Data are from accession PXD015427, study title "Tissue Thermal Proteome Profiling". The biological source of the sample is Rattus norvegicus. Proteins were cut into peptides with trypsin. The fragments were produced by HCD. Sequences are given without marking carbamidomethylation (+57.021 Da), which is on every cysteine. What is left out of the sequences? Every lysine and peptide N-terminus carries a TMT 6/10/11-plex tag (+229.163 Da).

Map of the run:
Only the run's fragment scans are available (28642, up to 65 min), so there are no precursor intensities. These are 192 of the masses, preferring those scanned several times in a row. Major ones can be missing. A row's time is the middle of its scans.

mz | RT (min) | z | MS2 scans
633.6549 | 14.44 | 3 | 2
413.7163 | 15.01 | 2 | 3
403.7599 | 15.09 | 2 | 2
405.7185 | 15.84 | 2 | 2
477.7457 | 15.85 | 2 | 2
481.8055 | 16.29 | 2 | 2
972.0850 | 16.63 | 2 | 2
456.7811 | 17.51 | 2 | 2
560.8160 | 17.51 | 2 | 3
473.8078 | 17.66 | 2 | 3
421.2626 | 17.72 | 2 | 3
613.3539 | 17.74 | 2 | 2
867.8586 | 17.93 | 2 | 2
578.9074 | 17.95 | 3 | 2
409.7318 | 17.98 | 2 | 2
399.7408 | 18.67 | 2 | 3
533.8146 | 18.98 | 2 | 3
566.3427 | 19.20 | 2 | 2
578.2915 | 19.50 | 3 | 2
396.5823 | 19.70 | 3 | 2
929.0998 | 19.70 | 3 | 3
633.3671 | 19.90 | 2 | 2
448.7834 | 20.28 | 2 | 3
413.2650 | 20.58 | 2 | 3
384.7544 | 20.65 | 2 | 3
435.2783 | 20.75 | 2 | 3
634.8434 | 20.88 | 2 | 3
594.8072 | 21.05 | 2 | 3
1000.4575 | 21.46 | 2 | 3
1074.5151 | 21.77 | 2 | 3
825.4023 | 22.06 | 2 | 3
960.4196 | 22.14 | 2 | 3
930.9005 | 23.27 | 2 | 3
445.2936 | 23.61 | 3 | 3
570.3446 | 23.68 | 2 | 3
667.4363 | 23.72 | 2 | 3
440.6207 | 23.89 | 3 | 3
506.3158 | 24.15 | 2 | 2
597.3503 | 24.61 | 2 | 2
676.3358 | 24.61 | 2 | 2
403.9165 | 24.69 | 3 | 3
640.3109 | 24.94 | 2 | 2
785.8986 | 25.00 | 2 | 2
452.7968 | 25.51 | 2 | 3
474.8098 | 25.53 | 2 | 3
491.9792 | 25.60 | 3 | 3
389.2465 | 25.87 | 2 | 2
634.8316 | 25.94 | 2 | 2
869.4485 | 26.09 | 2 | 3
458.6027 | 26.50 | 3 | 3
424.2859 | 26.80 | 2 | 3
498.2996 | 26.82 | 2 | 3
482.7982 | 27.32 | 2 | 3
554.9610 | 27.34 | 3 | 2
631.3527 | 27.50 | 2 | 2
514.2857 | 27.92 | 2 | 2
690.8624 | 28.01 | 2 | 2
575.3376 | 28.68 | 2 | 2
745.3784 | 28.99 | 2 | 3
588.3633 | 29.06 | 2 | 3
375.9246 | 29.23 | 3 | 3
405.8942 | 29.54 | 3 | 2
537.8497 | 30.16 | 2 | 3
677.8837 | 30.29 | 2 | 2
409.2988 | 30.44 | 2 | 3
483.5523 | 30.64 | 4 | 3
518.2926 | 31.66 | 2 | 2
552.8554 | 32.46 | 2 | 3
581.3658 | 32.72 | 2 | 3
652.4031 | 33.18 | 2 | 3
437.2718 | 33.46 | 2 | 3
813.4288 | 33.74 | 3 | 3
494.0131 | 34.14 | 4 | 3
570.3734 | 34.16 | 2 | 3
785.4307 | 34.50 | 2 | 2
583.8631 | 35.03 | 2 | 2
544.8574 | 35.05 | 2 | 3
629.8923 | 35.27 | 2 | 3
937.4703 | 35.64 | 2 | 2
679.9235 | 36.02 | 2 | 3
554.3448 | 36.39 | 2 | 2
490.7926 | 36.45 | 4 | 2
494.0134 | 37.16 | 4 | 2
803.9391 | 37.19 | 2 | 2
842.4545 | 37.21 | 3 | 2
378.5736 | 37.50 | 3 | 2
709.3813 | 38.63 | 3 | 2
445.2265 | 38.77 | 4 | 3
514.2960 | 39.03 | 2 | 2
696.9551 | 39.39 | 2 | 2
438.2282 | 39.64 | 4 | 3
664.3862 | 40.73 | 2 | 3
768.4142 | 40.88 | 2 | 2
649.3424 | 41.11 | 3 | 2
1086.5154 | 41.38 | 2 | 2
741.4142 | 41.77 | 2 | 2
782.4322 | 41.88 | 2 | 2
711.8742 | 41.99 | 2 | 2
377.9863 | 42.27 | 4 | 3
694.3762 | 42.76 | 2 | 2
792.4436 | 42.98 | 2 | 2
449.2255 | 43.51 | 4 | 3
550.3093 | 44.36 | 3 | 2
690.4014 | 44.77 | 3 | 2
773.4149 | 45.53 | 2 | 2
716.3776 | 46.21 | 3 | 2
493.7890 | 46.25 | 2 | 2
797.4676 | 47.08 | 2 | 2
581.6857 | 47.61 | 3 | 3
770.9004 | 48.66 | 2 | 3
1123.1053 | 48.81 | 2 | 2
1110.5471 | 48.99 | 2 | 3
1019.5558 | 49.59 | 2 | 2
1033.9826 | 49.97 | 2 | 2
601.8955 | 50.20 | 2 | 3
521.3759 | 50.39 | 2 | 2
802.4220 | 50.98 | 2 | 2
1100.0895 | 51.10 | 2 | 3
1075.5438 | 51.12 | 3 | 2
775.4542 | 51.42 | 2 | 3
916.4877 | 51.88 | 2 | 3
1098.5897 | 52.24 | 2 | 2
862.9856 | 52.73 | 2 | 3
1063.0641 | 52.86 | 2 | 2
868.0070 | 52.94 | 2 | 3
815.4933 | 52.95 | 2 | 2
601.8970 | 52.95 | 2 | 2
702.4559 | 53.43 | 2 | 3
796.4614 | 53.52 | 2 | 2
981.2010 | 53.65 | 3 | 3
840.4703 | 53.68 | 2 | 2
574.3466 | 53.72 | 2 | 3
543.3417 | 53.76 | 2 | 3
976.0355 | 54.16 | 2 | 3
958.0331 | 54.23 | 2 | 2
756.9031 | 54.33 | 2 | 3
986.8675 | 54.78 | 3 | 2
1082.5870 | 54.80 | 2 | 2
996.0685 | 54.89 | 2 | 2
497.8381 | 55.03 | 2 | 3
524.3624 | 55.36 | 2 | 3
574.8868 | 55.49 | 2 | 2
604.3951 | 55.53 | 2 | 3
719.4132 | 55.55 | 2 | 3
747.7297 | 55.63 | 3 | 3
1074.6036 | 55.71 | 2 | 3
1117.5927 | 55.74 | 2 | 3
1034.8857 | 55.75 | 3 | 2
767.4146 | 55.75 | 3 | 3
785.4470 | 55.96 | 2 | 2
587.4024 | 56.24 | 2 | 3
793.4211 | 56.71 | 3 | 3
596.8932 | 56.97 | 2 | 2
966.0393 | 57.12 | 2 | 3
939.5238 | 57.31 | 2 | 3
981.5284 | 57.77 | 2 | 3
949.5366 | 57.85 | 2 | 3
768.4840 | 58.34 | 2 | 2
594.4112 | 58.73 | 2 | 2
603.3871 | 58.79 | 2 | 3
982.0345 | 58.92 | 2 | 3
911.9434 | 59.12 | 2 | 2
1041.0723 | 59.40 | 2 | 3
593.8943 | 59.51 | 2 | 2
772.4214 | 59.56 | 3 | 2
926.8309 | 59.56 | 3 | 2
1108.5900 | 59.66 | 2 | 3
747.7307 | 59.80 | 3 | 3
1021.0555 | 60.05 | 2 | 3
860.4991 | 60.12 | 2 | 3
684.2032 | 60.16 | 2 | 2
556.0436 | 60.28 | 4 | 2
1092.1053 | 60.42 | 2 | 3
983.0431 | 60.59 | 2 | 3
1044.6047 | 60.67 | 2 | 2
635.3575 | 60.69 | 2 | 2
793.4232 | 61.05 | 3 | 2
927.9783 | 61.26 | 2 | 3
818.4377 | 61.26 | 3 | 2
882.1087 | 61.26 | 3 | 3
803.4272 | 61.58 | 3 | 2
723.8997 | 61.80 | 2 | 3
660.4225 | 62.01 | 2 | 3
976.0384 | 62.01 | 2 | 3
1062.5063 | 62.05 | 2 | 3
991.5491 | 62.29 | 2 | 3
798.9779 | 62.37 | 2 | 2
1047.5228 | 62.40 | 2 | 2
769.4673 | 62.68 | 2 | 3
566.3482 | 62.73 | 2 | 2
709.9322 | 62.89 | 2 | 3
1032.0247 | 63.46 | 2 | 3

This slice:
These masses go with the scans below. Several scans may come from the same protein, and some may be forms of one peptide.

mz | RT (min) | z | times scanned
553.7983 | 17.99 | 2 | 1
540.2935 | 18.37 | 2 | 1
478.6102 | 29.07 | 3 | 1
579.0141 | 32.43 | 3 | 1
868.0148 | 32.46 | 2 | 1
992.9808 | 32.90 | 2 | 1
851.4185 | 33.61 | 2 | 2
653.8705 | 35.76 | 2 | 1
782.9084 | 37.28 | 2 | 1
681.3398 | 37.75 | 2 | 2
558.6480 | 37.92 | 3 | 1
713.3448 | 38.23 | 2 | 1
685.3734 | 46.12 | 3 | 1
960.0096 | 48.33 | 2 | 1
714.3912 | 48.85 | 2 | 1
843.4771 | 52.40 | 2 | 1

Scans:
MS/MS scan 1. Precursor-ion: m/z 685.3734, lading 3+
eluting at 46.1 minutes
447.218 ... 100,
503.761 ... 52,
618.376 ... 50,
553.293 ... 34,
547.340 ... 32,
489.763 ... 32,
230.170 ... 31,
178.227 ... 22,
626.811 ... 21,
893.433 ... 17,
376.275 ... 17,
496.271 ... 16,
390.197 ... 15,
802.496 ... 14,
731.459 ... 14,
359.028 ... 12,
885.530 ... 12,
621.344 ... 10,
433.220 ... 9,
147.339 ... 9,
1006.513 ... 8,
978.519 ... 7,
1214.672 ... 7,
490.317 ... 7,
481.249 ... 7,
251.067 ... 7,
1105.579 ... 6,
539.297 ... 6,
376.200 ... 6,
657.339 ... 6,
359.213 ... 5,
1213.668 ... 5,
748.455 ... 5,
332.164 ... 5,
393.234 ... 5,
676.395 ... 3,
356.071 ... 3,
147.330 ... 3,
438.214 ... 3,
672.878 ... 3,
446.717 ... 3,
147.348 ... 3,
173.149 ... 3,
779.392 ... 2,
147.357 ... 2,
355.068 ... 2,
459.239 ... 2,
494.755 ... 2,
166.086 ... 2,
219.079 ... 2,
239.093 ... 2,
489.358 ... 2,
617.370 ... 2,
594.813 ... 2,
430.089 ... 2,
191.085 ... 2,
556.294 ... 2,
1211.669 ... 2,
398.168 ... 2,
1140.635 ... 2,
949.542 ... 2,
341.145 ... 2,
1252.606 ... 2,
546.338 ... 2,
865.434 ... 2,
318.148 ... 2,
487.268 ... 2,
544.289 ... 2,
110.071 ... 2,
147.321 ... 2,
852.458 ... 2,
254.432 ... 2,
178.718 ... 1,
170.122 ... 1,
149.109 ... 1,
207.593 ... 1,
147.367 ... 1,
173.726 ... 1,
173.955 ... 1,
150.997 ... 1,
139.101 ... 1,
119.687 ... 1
Peak identities: y1 376.28, y2 490.32, y3 547.34, y4 618.38, y5 731.46, y6 802.50, b1 359.21, b2 496.27, b3 553.29, b5 779.39, b5(2+) 390.20, b6 893.43, b6(2+) 447.22, b7 1006.51, b7(2+) 503.76, b8 1105.58, b9 1252.61, b9(2+) 626.81, y7-CH4SO 885.53, b6-H2O(2+) 438.21, b7-H2O(2+) 494.76, b8-H2O(2+) 544.29, a6 865.43, a7 978.52, int M(+15.99)A-CO 191.09, int M(+15.99)A 219.08, int VM(+15.99)A 318.15, int M(+15.99)AI 332.16, int PEN 341.15, int GPEN 398.17, Imm-H 110.07, whole tag 230.17
Likeliest peptide: EHGPENIVM(+15.99)AIAGNK (confidence 99%)
Source protein: Ras-related protein Rab-31 (Rab31, Q6GQP4)

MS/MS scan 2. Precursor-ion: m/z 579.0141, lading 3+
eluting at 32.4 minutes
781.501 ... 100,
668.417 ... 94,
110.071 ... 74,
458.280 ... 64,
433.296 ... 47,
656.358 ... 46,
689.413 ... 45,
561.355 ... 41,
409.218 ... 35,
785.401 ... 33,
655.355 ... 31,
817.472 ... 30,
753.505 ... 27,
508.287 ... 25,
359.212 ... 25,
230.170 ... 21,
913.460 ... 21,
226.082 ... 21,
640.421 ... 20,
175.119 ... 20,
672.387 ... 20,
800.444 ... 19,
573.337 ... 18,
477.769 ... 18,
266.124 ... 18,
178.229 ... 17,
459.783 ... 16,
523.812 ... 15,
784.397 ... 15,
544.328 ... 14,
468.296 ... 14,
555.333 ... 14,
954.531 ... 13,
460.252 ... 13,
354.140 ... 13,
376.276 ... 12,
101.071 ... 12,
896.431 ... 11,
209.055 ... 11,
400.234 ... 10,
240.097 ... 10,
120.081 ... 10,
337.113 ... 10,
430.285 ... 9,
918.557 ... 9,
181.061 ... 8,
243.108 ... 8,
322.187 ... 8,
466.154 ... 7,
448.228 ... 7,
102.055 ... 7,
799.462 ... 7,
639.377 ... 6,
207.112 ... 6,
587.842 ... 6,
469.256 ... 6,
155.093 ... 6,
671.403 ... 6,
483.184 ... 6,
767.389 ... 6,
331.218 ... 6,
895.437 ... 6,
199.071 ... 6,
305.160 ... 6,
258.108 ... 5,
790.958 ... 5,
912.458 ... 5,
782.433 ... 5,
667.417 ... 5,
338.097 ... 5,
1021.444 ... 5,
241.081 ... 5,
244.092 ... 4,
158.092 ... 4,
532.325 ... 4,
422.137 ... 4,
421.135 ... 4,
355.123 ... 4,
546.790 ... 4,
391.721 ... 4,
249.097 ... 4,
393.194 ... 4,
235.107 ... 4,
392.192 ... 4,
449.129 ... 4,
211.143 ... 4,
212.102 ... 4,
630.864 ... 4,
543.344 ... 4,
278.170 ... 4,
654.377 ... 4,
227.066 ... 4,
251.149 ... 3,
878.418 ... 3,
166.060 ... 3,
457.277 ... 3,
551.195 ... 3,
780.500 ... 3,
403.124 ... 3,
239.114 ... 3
Peak identities: y1 376.28, y2 433.30, y3 561.36, y4 689.41, y5 817.47, y6 954.53, y6(2+) 477.77, y9(2+) 639.38, b1 359.21, b2 458.28, b3 555.33, b4 668.42, b5 781.50, b6 918.56, b6(2+) 459.78, b7(2+) 523.81, b8(2+) 587.84, y3-H2O 543.34, y3-NH3 544.33, y4-H2O 671.40, y4-NH3 672.39, y5-NH3 800.44, y6-NH3(2+) 469.26, y9-NH3(2+) 630.86, a1 331.22, a2 430.29, a4 640.42, a5 753.51, precursor-NH3(3+) 573.34, int PL 211.14, int IH 251.15, int HQ 266.12, Imm-Q 101.07, Imm-E 102.06, Imm-H 110.07, whole tag 230.17
Likeliest peptide: EVPLIHQQQGK (confidence 99%)
Source protein: Stabilizer of axonemal microtubules 4 (Saxo4, Q66HR9)

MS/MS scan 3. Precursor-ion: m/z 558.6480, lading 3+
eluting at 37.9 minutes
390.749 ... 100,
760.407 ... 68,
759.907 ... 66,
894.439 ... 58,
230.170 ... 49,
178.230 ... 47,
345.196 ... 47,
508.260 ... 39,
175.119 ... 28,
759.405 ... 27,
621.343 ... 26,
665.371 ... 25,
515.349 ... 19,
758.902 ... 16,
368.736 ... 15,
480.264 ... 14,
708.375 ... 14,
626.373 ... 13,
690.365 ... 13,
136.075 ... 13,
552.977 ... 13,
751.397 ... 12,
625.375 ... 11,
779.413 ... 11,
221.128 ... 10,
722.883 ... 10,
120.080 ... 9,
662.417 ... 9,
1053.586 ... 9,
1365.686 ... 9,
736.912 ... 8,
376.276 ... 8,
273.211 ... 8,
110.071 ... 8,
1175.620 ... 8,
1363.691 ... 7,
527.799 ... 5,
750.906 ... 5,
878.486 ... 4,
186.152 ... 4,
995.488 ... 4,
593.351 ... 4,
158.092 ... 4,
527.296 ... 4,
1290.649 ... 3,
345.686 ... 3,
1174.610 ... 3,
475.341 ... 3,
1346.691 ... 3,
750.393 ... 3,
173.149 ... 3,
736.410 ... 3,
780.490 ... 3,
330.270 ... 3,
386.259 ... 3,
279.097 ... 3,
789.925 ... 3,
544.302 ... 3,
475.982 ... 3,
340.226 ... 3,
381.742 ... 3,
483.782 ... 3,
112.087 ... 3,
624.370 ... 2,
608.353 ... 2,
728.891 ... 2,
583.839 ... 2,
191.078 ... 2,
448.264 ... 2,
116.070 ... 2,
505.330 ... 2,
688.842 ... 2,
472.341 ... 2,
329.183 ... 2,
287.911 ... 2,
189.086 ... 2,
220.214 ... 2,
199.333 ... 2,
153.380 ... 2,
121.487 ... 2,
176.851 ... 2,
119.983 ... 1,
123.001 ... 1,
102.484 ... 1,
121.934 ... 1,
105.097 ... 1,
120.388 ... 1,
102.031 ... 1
Peak identities: y1 175.12, y3(2+) 340.23, y4 780.49, y4(2+) 390.75, y5(2+) 448.26, y6(2+) 483.78, y7 1053.59, y7(2+) 527.30, y8(2+) 583.84, y9(2+) 665.37, b1 345.20, b2 508.26, b3 621.34, b4 708.38, b5 779.41, b6 894.44, b7 995.49, y1-NH3 158.09, y2-NH3 515.35, y3-NH3 662.42, y4-H2O(2+) 381.74, y5-NH3 878.49, b4-H2O 690.37, a2 480.26, a3 593.35, int FK 505.33, Imm-R-NH3 112.09, Imm-F 120.08, Imm-Y 136.08, whole tag 230.17, y7(2+) iso1 527.80
Likeliest peptide: DYLSADTFKR (confidence 99%)
Source protein: Endoplasmic reticulum aminopeptidase 1 (Erap1, Q9JJ22)

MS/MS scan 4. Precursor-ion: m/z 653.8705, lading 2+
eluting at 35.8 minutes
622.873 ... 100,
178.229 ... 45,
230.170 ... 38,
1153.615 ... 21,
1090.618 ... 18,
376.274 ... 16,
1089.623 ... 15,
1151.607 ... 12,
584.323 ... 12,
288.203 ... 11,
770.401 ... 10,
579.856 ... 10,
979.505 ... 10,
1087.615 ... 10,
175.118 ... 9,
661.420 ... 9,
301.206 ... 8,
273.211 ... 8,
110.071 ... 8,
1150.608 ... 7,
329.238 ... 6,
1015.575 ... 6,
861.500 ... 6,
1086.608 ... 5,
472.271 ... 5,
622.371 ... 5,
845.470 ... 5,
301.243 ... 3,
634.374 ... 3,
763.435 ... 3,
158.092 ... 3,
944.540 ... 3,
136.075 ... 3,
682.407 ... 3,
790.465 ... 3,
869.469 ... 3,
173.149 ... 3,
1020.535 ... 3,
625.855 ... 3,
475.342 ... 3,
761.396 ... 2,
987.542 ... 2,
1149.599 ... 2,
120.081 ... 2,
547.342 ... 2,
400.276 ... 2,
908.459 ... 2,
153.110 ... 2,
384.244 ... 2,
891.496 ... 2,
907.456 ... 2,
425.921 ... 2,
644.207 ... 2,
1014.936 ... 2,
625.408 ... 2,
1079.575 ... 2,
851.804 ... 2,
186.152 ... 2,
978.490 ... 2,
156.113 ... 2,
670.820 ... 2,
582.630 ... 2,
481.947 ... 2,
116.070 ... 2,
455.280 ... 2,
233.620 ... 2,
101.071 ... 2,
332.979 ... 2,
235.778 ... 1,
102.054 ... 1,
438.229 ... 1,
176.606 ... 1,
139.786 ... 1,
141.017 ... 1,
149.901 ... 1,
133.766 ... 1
Peak identities: y1 175.12, y2 288.20, y7 907.46, y8 978.49, b1 329.24, b2 400.28, b3 547.34, b4 634.37, y1-NH3 158.09, a1 301.24, Imm-Q 101.07, Imm-E 102.05, Imm-F 120.08, whole tag 230.17, y7 iso1 908.46
Likeliest peptide: VAFSQQELR (confidence 90%)
Source protein: L-methionine (R)-S-oxide reductase (Msrb3, A0ABK0LXA1)

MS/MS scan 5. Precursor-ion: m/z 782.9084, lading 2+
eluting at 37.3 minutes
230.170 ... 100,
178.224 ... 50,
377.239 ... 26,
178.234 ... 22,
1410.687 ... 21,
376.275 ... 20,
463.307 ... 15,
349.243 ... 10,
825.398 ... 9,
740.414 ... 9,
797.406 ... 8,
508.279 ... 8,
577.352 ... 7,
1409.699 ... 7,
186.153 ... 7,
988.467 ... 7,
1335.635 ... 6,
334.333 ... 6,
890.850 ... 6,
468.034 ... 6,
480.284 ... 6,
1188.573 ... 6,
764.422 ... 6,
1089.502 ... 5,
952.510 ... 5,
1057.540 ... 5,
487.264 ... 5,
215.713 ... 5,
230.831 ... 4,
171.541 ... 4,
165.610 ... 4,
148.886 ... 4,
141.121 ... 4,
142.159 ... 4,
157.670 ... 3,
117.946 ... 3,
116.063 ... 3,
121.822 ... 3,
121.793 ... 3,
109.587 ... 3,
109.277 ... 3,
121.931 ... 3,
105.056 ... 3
Peak identities: y1 376.28, y2 463.31, y3 577.35, y4 740.41, y7 1057.54, y8 1188.57, b1 377.24, b2 508.28, b5 825.40, b6 988.47, a1 349.24, a2 480.28, a5 797.41, whole tag 230.17
Likeliest peptide: FMTSEYNSK (confidence 99%)
Source protein: Stabilizer of axonemal microtubules 4 (Saxo4, Q66HR9)

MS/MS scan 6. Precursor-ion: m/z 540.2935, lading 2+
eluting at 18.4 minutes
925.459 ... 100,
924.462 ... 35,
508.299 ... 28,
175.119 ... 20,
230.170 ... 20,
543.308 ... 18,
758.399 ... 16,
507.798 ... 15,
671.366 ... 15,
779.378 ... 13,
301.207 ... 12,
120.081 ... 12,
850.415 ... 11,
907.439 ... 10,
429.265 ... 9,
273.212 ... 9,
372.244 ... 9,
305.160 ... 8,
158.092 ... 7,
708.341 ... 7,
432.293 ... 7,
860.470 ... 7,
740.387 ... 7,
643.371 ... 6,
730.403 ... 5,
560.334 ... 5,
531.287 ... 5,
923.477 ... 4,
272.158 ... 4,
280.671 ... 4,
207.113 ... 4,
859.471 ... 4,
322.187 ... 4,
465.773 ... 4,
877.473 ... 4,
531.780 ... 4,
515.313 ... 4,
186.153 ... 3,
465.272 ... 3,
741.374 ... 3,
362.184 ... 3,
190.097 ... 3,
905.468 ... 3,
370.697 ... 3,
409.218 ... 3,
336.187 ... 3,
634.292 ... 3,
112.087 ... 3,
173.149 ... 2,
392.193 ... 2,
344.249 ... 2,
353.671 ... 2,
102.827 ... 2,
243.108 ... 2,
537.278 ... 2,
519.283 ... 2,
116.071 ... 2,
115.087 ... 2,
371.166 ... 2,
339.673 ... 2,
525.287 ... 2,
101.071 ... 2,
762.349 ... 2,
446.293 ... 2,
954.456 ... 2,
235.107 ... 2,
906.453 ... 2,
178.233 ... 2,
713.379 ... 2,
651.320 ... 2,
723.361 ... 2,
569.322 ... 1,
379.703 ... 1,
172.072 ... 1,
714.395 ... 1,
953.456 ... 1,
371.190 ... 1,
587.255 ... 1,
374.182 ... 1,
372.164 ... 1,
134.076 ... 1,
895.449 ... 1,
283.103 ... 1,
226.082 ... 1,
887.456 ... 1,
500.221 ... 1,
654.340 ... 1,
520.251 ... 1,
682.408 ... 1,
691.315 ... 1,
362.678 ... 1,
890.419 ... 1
Peak identities: y1 175.12, y2 322.19, y3 409.22, y4 537.28, y5 651.32, y6 708.34, y7 779.38, b1 301.21, b2 372.24, b3 429.27, b4 543.31, b5 671.37, b6 758.40, b7 905.47, y1-NH3 158.09, y2-NH3 305.16, y3-NH3 392.19, y4-NH3 520.25, y5-NH3 634.29, y6-NH3 691.32, y7-NH3 762.35, b5-NH3 654.34, b6-H2O 740.39, b6-NH3 741.37, b7-H2O 887.46, a1 273.21, a2 344.25, a4 515.31, a5 643.37, a6 730.40, a7 877.47, precursor-H2O(2+) 531.29, precursor-NH3(2+) 531.78, int AGN 243.11, int AGNQ 371.17, Imm-Q 101.07, Imm-R-NH3 112.09, Imm-F 120.08, whole tag 230.17
Likeliest peptide: AAGNQSFR (confidence 99%)
Source protein: a variant or close relative of Mitochondrial import receptor subunit TOM34 (Tomm34, Q3KRD5)

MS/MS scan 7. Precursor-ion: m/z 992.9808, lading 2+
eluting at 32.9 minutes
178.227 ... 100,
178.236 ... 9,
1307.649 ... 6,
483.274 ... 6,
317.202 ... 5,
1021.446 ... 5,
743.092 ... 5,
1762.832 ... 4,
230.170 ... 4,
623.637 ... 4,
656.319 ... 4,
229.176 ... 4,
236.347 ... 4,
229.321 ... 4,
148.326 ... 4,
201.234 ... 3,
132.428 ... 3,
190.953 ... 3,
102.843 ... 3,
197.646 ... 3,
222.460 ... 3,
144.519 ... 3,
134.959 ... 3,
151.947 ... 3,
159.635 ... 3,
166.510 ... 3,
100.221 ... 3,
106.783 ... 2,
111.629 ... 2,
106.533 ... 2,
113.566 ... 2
Peak identities: none made
Likeliest peptide: unassigned

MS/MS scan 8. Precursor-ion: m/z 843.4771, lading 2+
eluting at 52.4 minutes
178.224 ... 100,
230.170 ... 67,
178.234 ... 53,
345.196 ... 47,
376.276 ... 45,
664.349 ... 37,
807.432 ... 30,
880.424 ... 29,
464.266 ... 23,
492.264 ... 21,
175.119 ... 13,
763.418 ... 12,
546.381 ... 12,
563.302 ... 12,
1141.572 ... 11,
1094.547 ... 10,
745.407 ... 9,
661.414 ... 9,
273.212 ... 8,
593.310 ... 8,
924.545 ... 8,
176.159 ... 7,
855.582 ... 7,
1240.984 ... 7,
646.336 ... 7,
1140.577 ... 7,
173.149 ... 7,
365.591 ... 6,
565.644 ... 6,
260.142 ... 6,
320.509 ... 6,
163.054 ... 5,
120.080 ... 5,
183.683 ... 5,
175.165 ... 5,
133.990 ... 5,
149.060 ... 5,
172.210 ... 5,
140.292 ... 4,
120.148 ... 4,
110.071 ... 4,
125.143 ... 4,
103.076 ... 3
Peak identities: y1 376.28, y3 546.38, y4 661.41, b1 345.20, b2 492.26, b3 563.30, b4 664.35, b5 763.42, b8 1140.58, b4-H2O 646.34, b5-H2O 745.41, a2 464.27, Imm-F 120.08, whole tag 230.17
Likeliest peptide: DFATVYVDAVK (confidence 99%)
Source protein: Apolipoprotein A-I (Apoa1, P04639)
Likely interfering peptide: DFTATDLTEFAAR (2+), giving y1 175.12, b3 593.31, y7 807.43, b6 880.42, y10 1094.55

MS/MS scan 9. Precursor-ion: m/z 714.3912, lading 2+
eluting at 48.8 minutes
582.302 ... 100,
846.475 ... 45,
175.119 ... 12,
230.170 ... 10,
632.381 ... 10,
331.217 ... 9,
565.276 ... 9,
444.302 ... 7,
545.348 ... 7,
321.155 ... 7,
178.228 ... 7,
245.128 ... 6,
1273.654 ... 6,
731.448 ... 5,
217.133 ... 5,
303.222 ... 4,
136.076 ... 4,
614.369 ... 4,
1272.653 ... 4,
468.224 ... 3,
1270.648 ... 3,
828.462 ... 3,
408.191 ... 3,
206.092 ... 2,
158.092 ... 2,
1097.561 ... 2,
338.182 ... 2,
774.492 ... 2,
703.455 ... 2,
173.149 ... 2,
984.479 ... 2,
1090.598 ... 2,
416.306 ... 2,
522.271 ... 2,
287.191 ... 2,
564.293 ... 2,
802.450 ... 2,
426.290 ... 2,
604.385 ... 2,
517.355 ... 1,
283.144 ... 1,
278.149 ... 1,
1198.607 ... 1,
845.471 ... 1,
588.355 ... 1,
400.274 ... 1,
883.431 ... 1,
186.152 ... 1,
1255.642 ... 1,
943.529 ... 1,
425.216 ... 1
Peak identities: y1 175.12, y2 338.18, y4 582.30, y7 883.43, y8 984.48, y9 1097.56, b1 331.22, b2 444.30, b3 545.35, b4 632.38, b5 731.45, b6 846.48, b7 943.53, b8 1090.60, y1-NH3 158.09, y2-NH3 321.16, y3-NH3 468.22, y4-H2O 564.29, y4-NH3 565.28, b2-H2O 426.29, b4-H2O 614.37, b6-H2O 828.46, a1 303.22, a2 416.31, a3 517.36, a4 604.39, a5 703.46, int PF-CO 217.13, int PF 245.13, int PFY 408.19, Imm-Y 136.08, whole tag 230.17
Likeliest peptide: TLTSVDPFYR (confidence 99%)
Source protein: Stabilizer of axonemal microtubules 4 (Saxo4, Q66HR9)

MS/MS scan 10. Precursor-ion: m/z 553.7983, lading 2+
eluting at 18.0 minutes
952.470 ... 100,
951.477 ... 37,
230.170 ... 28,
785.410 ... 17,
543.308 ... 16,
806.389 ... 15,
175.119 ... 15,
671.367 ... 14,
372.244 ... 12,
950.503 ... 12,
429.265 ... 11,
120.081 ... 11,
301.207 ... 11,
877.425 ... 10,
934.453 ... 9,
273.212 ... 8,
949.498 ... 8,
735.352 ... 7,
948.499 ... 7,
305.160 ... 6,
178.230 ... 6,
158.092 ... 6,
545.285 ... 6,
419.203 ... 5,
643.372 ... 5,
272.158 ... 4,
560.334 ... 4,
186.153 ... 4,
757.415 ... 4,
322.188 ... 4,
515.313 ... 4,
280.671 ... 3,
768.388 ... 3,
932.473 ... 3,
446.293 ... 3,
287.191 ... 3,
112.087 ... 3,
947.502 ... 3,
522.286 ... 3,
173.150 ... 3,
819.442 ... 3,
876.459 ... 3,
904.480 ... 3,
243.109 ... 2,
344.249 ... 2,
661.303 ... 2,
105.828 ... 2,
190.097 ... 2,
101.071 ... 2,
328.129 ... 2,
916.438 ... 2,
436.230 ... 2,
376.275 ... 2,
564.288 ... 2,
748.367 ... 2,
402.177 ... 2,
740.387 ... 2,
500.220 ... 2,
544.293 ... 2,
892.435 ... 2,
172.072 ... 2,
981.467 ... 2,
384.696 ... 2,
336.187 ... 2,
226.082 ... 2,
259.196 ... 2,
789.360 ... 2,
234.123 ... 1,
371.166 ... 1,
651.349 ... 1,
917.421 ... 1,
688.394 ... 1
Peak identities: y1 175.12, y2 322.19, y3 436.23, y4 564.29, y6 735.35, y7 806.39, b1 301.21, b2 372.24, b3 429.27, b4 543.31, b5 671.37, b6 785.41, b7 932.47, y1-NH3 158.09, y2-NH3 305.16, y3-NH3 419.20, y5-NH3 661.30, y7-NH3 789.36, b6-NH3 768.39, a1 273.21, a2 344.25, a4 515.31, a5 643.37, a6 757.42, a7 904.48, precursor-NH3(2+) 545.29, int AGN 243.11, int AGNQ 371.17, Imm-Q 101.07, Imm-R-NH3 112.09, Imm-F 120.08, whole tag 230.17
Likeliest peptide: AAGNQNFR (confidence 99%)
Source protein: Mitochondrial import receptor subunit TOM34 (Tomm34, Q3KRD5)

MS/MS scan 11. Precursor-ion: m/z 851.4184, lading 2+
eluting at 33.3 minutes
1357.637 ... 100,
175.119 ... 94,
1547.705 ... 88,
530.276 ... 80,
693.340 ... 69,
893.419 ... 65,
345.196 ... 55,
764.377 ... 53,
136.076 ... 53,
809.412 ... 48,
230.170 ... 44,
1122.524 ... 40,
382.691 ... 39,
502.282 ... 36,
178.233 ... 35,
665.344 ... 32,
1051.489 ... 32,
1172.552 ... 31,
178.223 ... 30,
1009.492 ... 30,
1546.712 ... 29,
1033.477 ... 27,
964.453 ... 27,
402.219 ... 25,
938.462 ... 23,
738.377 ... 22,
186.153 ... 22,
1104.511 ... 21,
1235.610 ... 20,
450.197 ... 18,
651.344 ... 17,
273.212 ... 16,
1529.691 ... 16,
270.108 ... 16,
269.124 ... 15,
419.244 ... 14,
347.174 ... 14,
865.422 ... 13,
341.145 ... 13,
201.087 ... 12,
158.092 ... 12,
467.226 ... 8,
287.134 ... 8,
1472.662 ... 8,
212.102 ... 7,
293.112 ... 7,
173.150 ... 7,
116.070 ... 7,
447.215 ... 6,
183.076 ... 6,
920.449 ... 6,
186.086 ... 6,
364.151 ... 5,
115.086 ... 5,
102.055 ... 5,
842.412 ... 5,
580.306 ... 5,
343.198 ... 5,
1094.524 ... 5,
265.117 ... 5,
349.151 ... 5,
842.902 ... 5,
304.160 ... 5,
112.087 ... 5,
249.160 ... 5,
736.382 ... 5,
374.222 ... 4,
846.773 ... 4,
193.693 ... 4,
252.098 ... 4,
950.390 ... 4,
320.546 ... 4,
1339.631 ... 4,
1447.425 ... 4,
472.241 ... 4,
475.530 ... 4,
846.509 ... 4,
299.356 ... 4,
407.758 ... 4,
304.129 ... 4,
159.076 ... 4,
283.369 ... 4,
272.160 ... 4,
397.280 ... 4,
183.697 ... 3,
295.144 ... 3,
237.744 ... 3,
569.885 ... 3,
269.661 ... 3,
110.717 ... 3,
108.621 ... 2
Peak identities: y1 175.12, y2 304.16, y3 467.23, y4 580.31, y5 651.34, y6 738.38, y7 809.41, y8 938.46, y9 1009.49, y10 1172.55, y12 1357.64, b1 345.20, b2 402.22, b3 530.28, b4 693.34, b5 764.38, b6 893.42, b7 964.45, b8 1051.49, b9 1122.52, b10 1235.61, y1-NH3 158.09, y2-NH3 287.13, y3-NH3 450.20, y8-H2O 920.45, y12-H2O 1339.63, b8-H2O 1033.48, b9-H2O 1104.51, a2 374.22, a3 502.28, a4 665.34, a5 736.38, a6 865.42, a9 1094.52, precursor-H2O(2+) 842.41, precursor-NH3(2+) 842.90, int AS 159.08, int AE-H2O 183.08, int GQ 186.09, int AE 201.09, int YE-CO 265.12, int SAL 272.16, int YE 293.11, int ASAL 343.20, int GQY 349.15, int YAE 364.15, Imm-E 102.06, Imm-R-NH3 112.09, Imm-Y 136.08, whole tag 230.17
Likeliest peptide: N(+0.98)GQYAEASALYER (confidence 99%)
Source protein: a variant or close relative of Mitochondrial import receptor subunit TOM34 (Tomm34, Q3KRD5)

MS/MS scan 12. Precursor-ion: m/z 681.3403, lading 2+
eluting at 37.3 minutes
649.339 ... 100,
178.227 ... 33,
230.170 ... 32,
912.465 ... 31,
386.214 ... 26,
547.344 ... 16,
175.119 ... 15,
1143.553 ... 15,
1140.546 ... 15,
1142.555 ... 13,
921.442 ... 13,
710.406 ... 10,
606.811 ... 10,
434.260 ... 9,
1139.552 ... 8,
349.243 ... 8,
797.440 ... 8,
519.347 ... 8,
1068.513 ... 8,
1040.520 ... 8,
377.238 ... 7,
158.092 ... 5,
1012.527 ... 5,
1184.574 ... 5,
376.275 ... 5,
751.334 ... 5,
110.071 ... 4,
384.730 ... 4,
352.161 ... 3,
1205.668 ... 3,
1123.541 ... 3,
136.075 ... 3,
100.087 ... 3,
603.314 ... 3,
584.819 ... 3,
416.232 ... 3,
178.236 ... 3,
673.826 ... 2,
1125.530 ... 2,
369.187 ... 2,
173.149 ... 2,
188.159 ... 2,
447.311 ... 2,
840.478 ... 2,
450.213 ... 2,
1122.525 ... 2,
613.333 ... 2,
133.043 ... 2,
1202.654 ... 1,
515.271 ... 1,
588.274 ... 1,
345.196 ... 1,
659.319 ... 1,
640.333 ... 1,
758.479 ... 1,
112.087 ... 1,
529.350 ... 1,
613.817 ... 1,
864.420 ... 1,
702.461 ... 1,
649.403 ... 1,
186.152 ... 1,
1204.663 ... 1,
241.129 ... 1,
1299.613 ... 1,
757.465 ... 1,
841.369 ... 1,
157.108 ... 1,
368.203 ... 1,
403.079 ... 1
Peak identities: y1 175.12, y3 450.21, b1 377.24, b2 434.26, b3 547.34, b4 710.41, b5 797.44, b6 912.47, b7 1040.52, y1-H2O 157.11, y1-NH3 158.09, y3-CH4SO 386.21, y5-CH4SO 588.27, y6-CH4SO 751.33, y7-CH4SO 864.42, y8-CH4SO 921.44, a1 349.24, a3 519.35, a7 1012.53, precursor-CH4SO(2+) 649.34, Imm-R-NH3 112.09, Imm-Y 136.08, whole tag 230.17
Likeliest peptide: FGLYSDQM(+15.99)R (confidence 99%)
Source protein: Apolipoprotein A-I (Apoa1, P04639)

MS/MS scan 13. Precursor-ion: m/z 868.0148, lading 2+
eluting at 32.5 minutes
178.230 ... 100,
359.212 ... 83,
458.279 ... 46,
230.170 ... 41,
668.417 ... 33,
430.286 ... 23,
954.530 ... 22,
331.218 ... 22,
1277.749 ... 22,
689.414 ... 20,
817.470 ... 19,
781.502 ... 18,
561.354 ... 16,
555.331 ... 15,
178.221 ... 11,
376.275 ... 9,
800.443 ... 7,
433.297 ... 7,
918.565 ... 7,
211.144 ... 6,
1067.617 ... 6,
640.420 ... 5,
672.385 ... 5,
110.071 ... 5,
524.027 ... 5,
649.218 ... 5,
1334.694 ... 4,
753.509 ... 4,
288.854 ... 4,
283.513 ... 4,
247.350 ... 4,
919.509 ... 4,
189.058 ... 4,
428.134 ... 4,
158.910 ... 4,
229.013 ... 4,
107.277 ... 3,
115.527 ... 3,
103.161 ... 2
Same neutral mass as scan 2, at another charge and at about the same time. Shared peaks include scan 2's b5, b6, y1, y2, y3, y4, y5 and y6.
Peak identities: y1 376.28, y2 433.30, y3 561.35, y4 689.41, y5 817.47, y6 954.53, y7 1067.62, y9 1277.75, b1 359.21, b2 458.28, b3 555.33, b4 668.42, b5 781.50, b6 918.57, y4-NH3 672.39, y5-NH3 800.44, a1 331.22, a2 430.29, a4 640.42, a5 753.51, int PL 211.14, Imm-H 110.07, whole tag 230.17
Likeliest peptide: EVPLIHQQQGK (confidence 99%)
Source protein: Stabilizer of axonemal microtubules 4 (Saxo4, Q66HR9)

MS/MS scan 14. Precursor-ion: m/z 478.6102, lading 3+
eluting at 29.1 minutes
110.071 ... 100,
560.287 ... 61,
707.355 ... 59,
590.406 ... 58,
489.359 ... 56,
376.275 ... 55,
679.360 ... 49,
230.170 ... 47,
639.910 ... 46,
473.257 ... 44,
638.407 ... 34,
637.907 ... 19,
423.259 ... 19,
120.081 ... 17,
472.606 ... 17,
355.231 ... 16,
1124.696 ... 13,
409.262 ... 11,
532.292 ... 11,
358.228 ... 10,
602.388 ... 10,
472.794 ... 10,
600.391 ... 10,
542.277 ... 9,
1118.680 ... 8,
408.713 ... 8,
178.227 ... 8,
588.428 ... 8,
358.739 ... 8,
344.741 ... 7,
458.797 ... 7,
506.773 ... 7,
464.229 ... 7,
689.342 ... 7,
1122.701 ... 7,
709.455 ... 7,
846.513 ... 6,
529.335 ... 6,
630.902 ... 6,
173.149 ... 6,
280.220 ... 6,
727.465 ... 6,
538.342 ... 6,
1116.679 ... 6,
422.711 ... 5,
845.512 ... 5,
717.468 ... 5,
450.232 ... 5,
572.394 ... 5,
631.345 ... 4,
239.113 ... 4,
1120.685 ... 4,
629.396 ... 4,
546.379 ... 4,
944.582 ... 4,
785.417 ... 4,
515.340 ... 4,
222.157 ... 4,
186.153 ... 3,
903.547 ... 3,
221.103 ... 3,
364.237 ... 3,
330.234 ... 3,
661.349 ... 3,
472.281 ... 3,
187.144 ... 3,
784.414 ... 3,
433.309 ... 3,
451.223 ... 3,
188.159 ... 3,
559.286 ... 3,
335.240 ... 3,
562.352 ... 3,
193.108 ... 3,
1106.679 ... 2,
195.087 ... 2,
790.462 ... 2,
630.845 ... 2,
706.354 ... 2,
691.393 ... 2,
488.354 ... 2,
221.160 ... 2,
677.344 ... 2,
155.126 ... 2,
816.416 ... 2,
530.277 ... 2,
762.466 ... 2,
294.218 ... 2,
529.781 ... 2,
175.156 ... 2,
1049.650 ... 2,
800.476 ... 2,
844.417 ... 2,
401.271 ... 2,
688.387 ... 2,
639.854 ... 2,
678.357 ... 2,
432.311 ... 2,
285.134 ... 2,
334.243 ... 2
Peak identities: y1 376.28, y2 489.36, y3 590.41, y4 727.47, y4(2+) 364.24, b1 358.23, b2 473.26, b3 560.29, b4 707.36, b5 844.42, b5(2+) 422.71, b7(2+) 529.78, y3-H2O 572.39, y4-H2O 709.46, y4-H2O(2+) 355.23, y6-H2O(2+) 472.28, b3-H2O 542.28, b4-H2O 689.34, b6-H2O(2+) 464.23, a1 330.23, a3 532.29, a4 679.36, a5 816.42, precursor-H2O(3+) 472.61, int HT-H2O 221.10, int HT 239.11, int FH 285.13, Imm-H 110.07, Imm-F 120.08, whole tag 230.17
Likeliest peptide: QDSFHTLK (confidence 99%)
Source protein: Ras-related protein Rab-31 (Rab31, Q6GQP4)

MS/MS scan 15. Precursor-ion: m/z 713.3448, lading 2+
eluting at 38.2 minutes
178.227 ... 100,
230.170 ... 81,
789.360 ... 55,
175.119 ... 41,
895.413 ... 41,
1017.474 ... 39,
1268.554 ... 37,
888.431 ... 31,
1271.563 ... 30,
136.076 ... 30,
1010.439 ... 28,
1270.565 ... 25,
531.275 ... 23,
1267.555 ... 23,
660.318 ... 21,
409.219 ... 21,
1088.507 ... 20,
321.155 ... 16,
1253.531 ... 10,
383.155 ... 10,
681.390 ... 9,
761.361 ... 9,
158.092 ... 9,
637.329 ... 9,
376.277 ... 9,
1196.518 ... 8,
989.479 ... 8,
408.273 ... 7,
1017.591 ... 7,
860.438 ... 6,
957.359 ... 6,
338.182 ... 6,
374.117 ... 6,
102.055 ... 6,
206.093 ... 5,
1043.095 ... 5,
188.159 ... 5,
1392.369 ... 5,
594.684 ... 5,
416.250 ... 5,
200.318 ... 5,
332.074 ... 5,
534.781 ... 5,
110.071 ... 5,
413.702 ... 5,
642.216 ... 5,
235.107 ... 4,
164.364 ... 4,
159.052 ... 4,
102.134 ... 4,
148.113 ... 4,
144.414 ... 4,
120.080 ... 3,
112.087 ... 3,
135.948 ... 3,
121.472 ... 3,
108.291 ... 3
Peak identities: y1 175.12, y2 338.18, y3 409.22, y5 637.33, y7 895.41, y8 1010.44, b1 416.25, b2 531.28, b3 660.32, b4 789.36, b5 888.43, b6 1017.47, b7 1088.51, y1-NH3 158.09, y2-NH3 321.16, a4 761.36, a5 860.44, a6 989.48, int AY 235.11, int N(+0.98)EE 374.12, Imm-E 102.06, Imm-R-NH3 112.09, Imm-Y 136.08, whole tag 230.17
Likeliest peptide: WN(+0.98)EEVEAYR (confidence 99%)
Source protein: Apolipoprotein A-I (Apoa1, P04639)

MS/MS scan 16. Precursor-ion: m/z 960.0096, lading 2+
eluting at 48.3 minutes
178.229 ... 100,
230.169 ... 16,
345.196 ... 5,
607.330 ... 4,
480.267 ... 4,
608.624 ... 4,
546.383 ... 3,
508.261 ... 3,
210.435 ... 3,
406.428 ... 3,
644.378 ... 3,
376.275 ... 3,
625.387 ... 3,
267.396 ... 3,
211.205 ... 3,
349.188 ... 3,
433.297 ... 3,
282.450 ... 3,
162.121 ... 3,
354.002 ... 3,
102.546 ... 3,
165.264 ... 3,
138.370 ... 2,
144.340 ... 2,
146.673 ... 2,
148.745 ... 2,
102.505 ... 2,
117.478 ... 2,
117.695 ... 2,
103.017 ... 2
Peak identities: y1 376.28, y2 433.30, y3 546.38, b1 345.20, b2 508.26, b3 607.33, a2 480.27, whole tag 230.17
Likeliest peptide: DYVSQFESSTLGK (confidence 90%)
Source protein: Apolipoprotein A-I (Apoa1, P04639)

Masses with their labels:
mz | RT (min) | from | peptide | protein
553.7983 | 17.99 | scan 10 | AAGNQNFR | Tomm34
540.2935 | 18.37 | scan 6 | AAGNQSFR | a variant or close relative of Tomm34
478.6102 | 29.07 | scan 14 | QDSFHTLK | Rab31
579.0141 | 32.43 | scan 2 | EVPLIHQQQGK | Saxo4
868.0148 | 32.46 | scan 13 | EVPLIHQQQGK | Saxo4
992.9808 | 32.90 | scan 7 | unassigned | -
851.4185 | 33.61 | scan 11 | N(+0.98)GQYAEASALYER | a variant or close relative of Tomm34
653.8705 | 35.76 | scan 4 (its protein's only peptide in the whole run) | VAFSQQELR | Msrb3 (rests on one peptide)
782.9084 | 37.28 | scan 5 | FMTSEYNSK | Saxo4
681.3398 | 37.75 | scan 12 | FGLYSDQM(+15.99)R | Apoa1
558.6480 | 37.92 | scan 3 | DYLSADTFKR | Erap1
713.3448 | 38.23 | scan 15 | WN(+0.98)EEVEAYR | Apoa1
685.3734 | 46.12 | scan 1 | EHGPENIVM(+15.99)AIAGNK | Rab31
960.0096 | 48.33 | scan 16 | DYVSQFESSTLGK | Apoa1
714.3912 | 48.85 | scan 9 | TLTSVDPFYR | Saxo4
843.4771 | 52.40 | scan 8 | DFATVYVDAVK | Apoa1

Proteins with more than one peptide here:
- Scans 1 and 14: 2 peptides of Ras-related protein Rab-31 (Rab31, Q6GQP4). These scans cover residues 91-98 and 106-120 of its 195 residues.
- Scans 2, 5, 9 and 13: 3 peptides of Stabilizer of axonemal microtubules 4 (Saxo4, Q66HR9). These scans cover residues 150-160, 174-182 and 404-413 of its 425 residues.
- Scans 6, 10 and 11: 3 peptides of Mitochondrial import receptor subunit TOM34 (Tomm34, Q3KRD5) or of its close relatives.
- Scans 8, 12, 15 and 16: 4 peptides of Apolipoprotein A-I (Apoa1, P04639). These scans cover residues 36-46, 51-63, 131-139 and 182-190 of its 259 residues.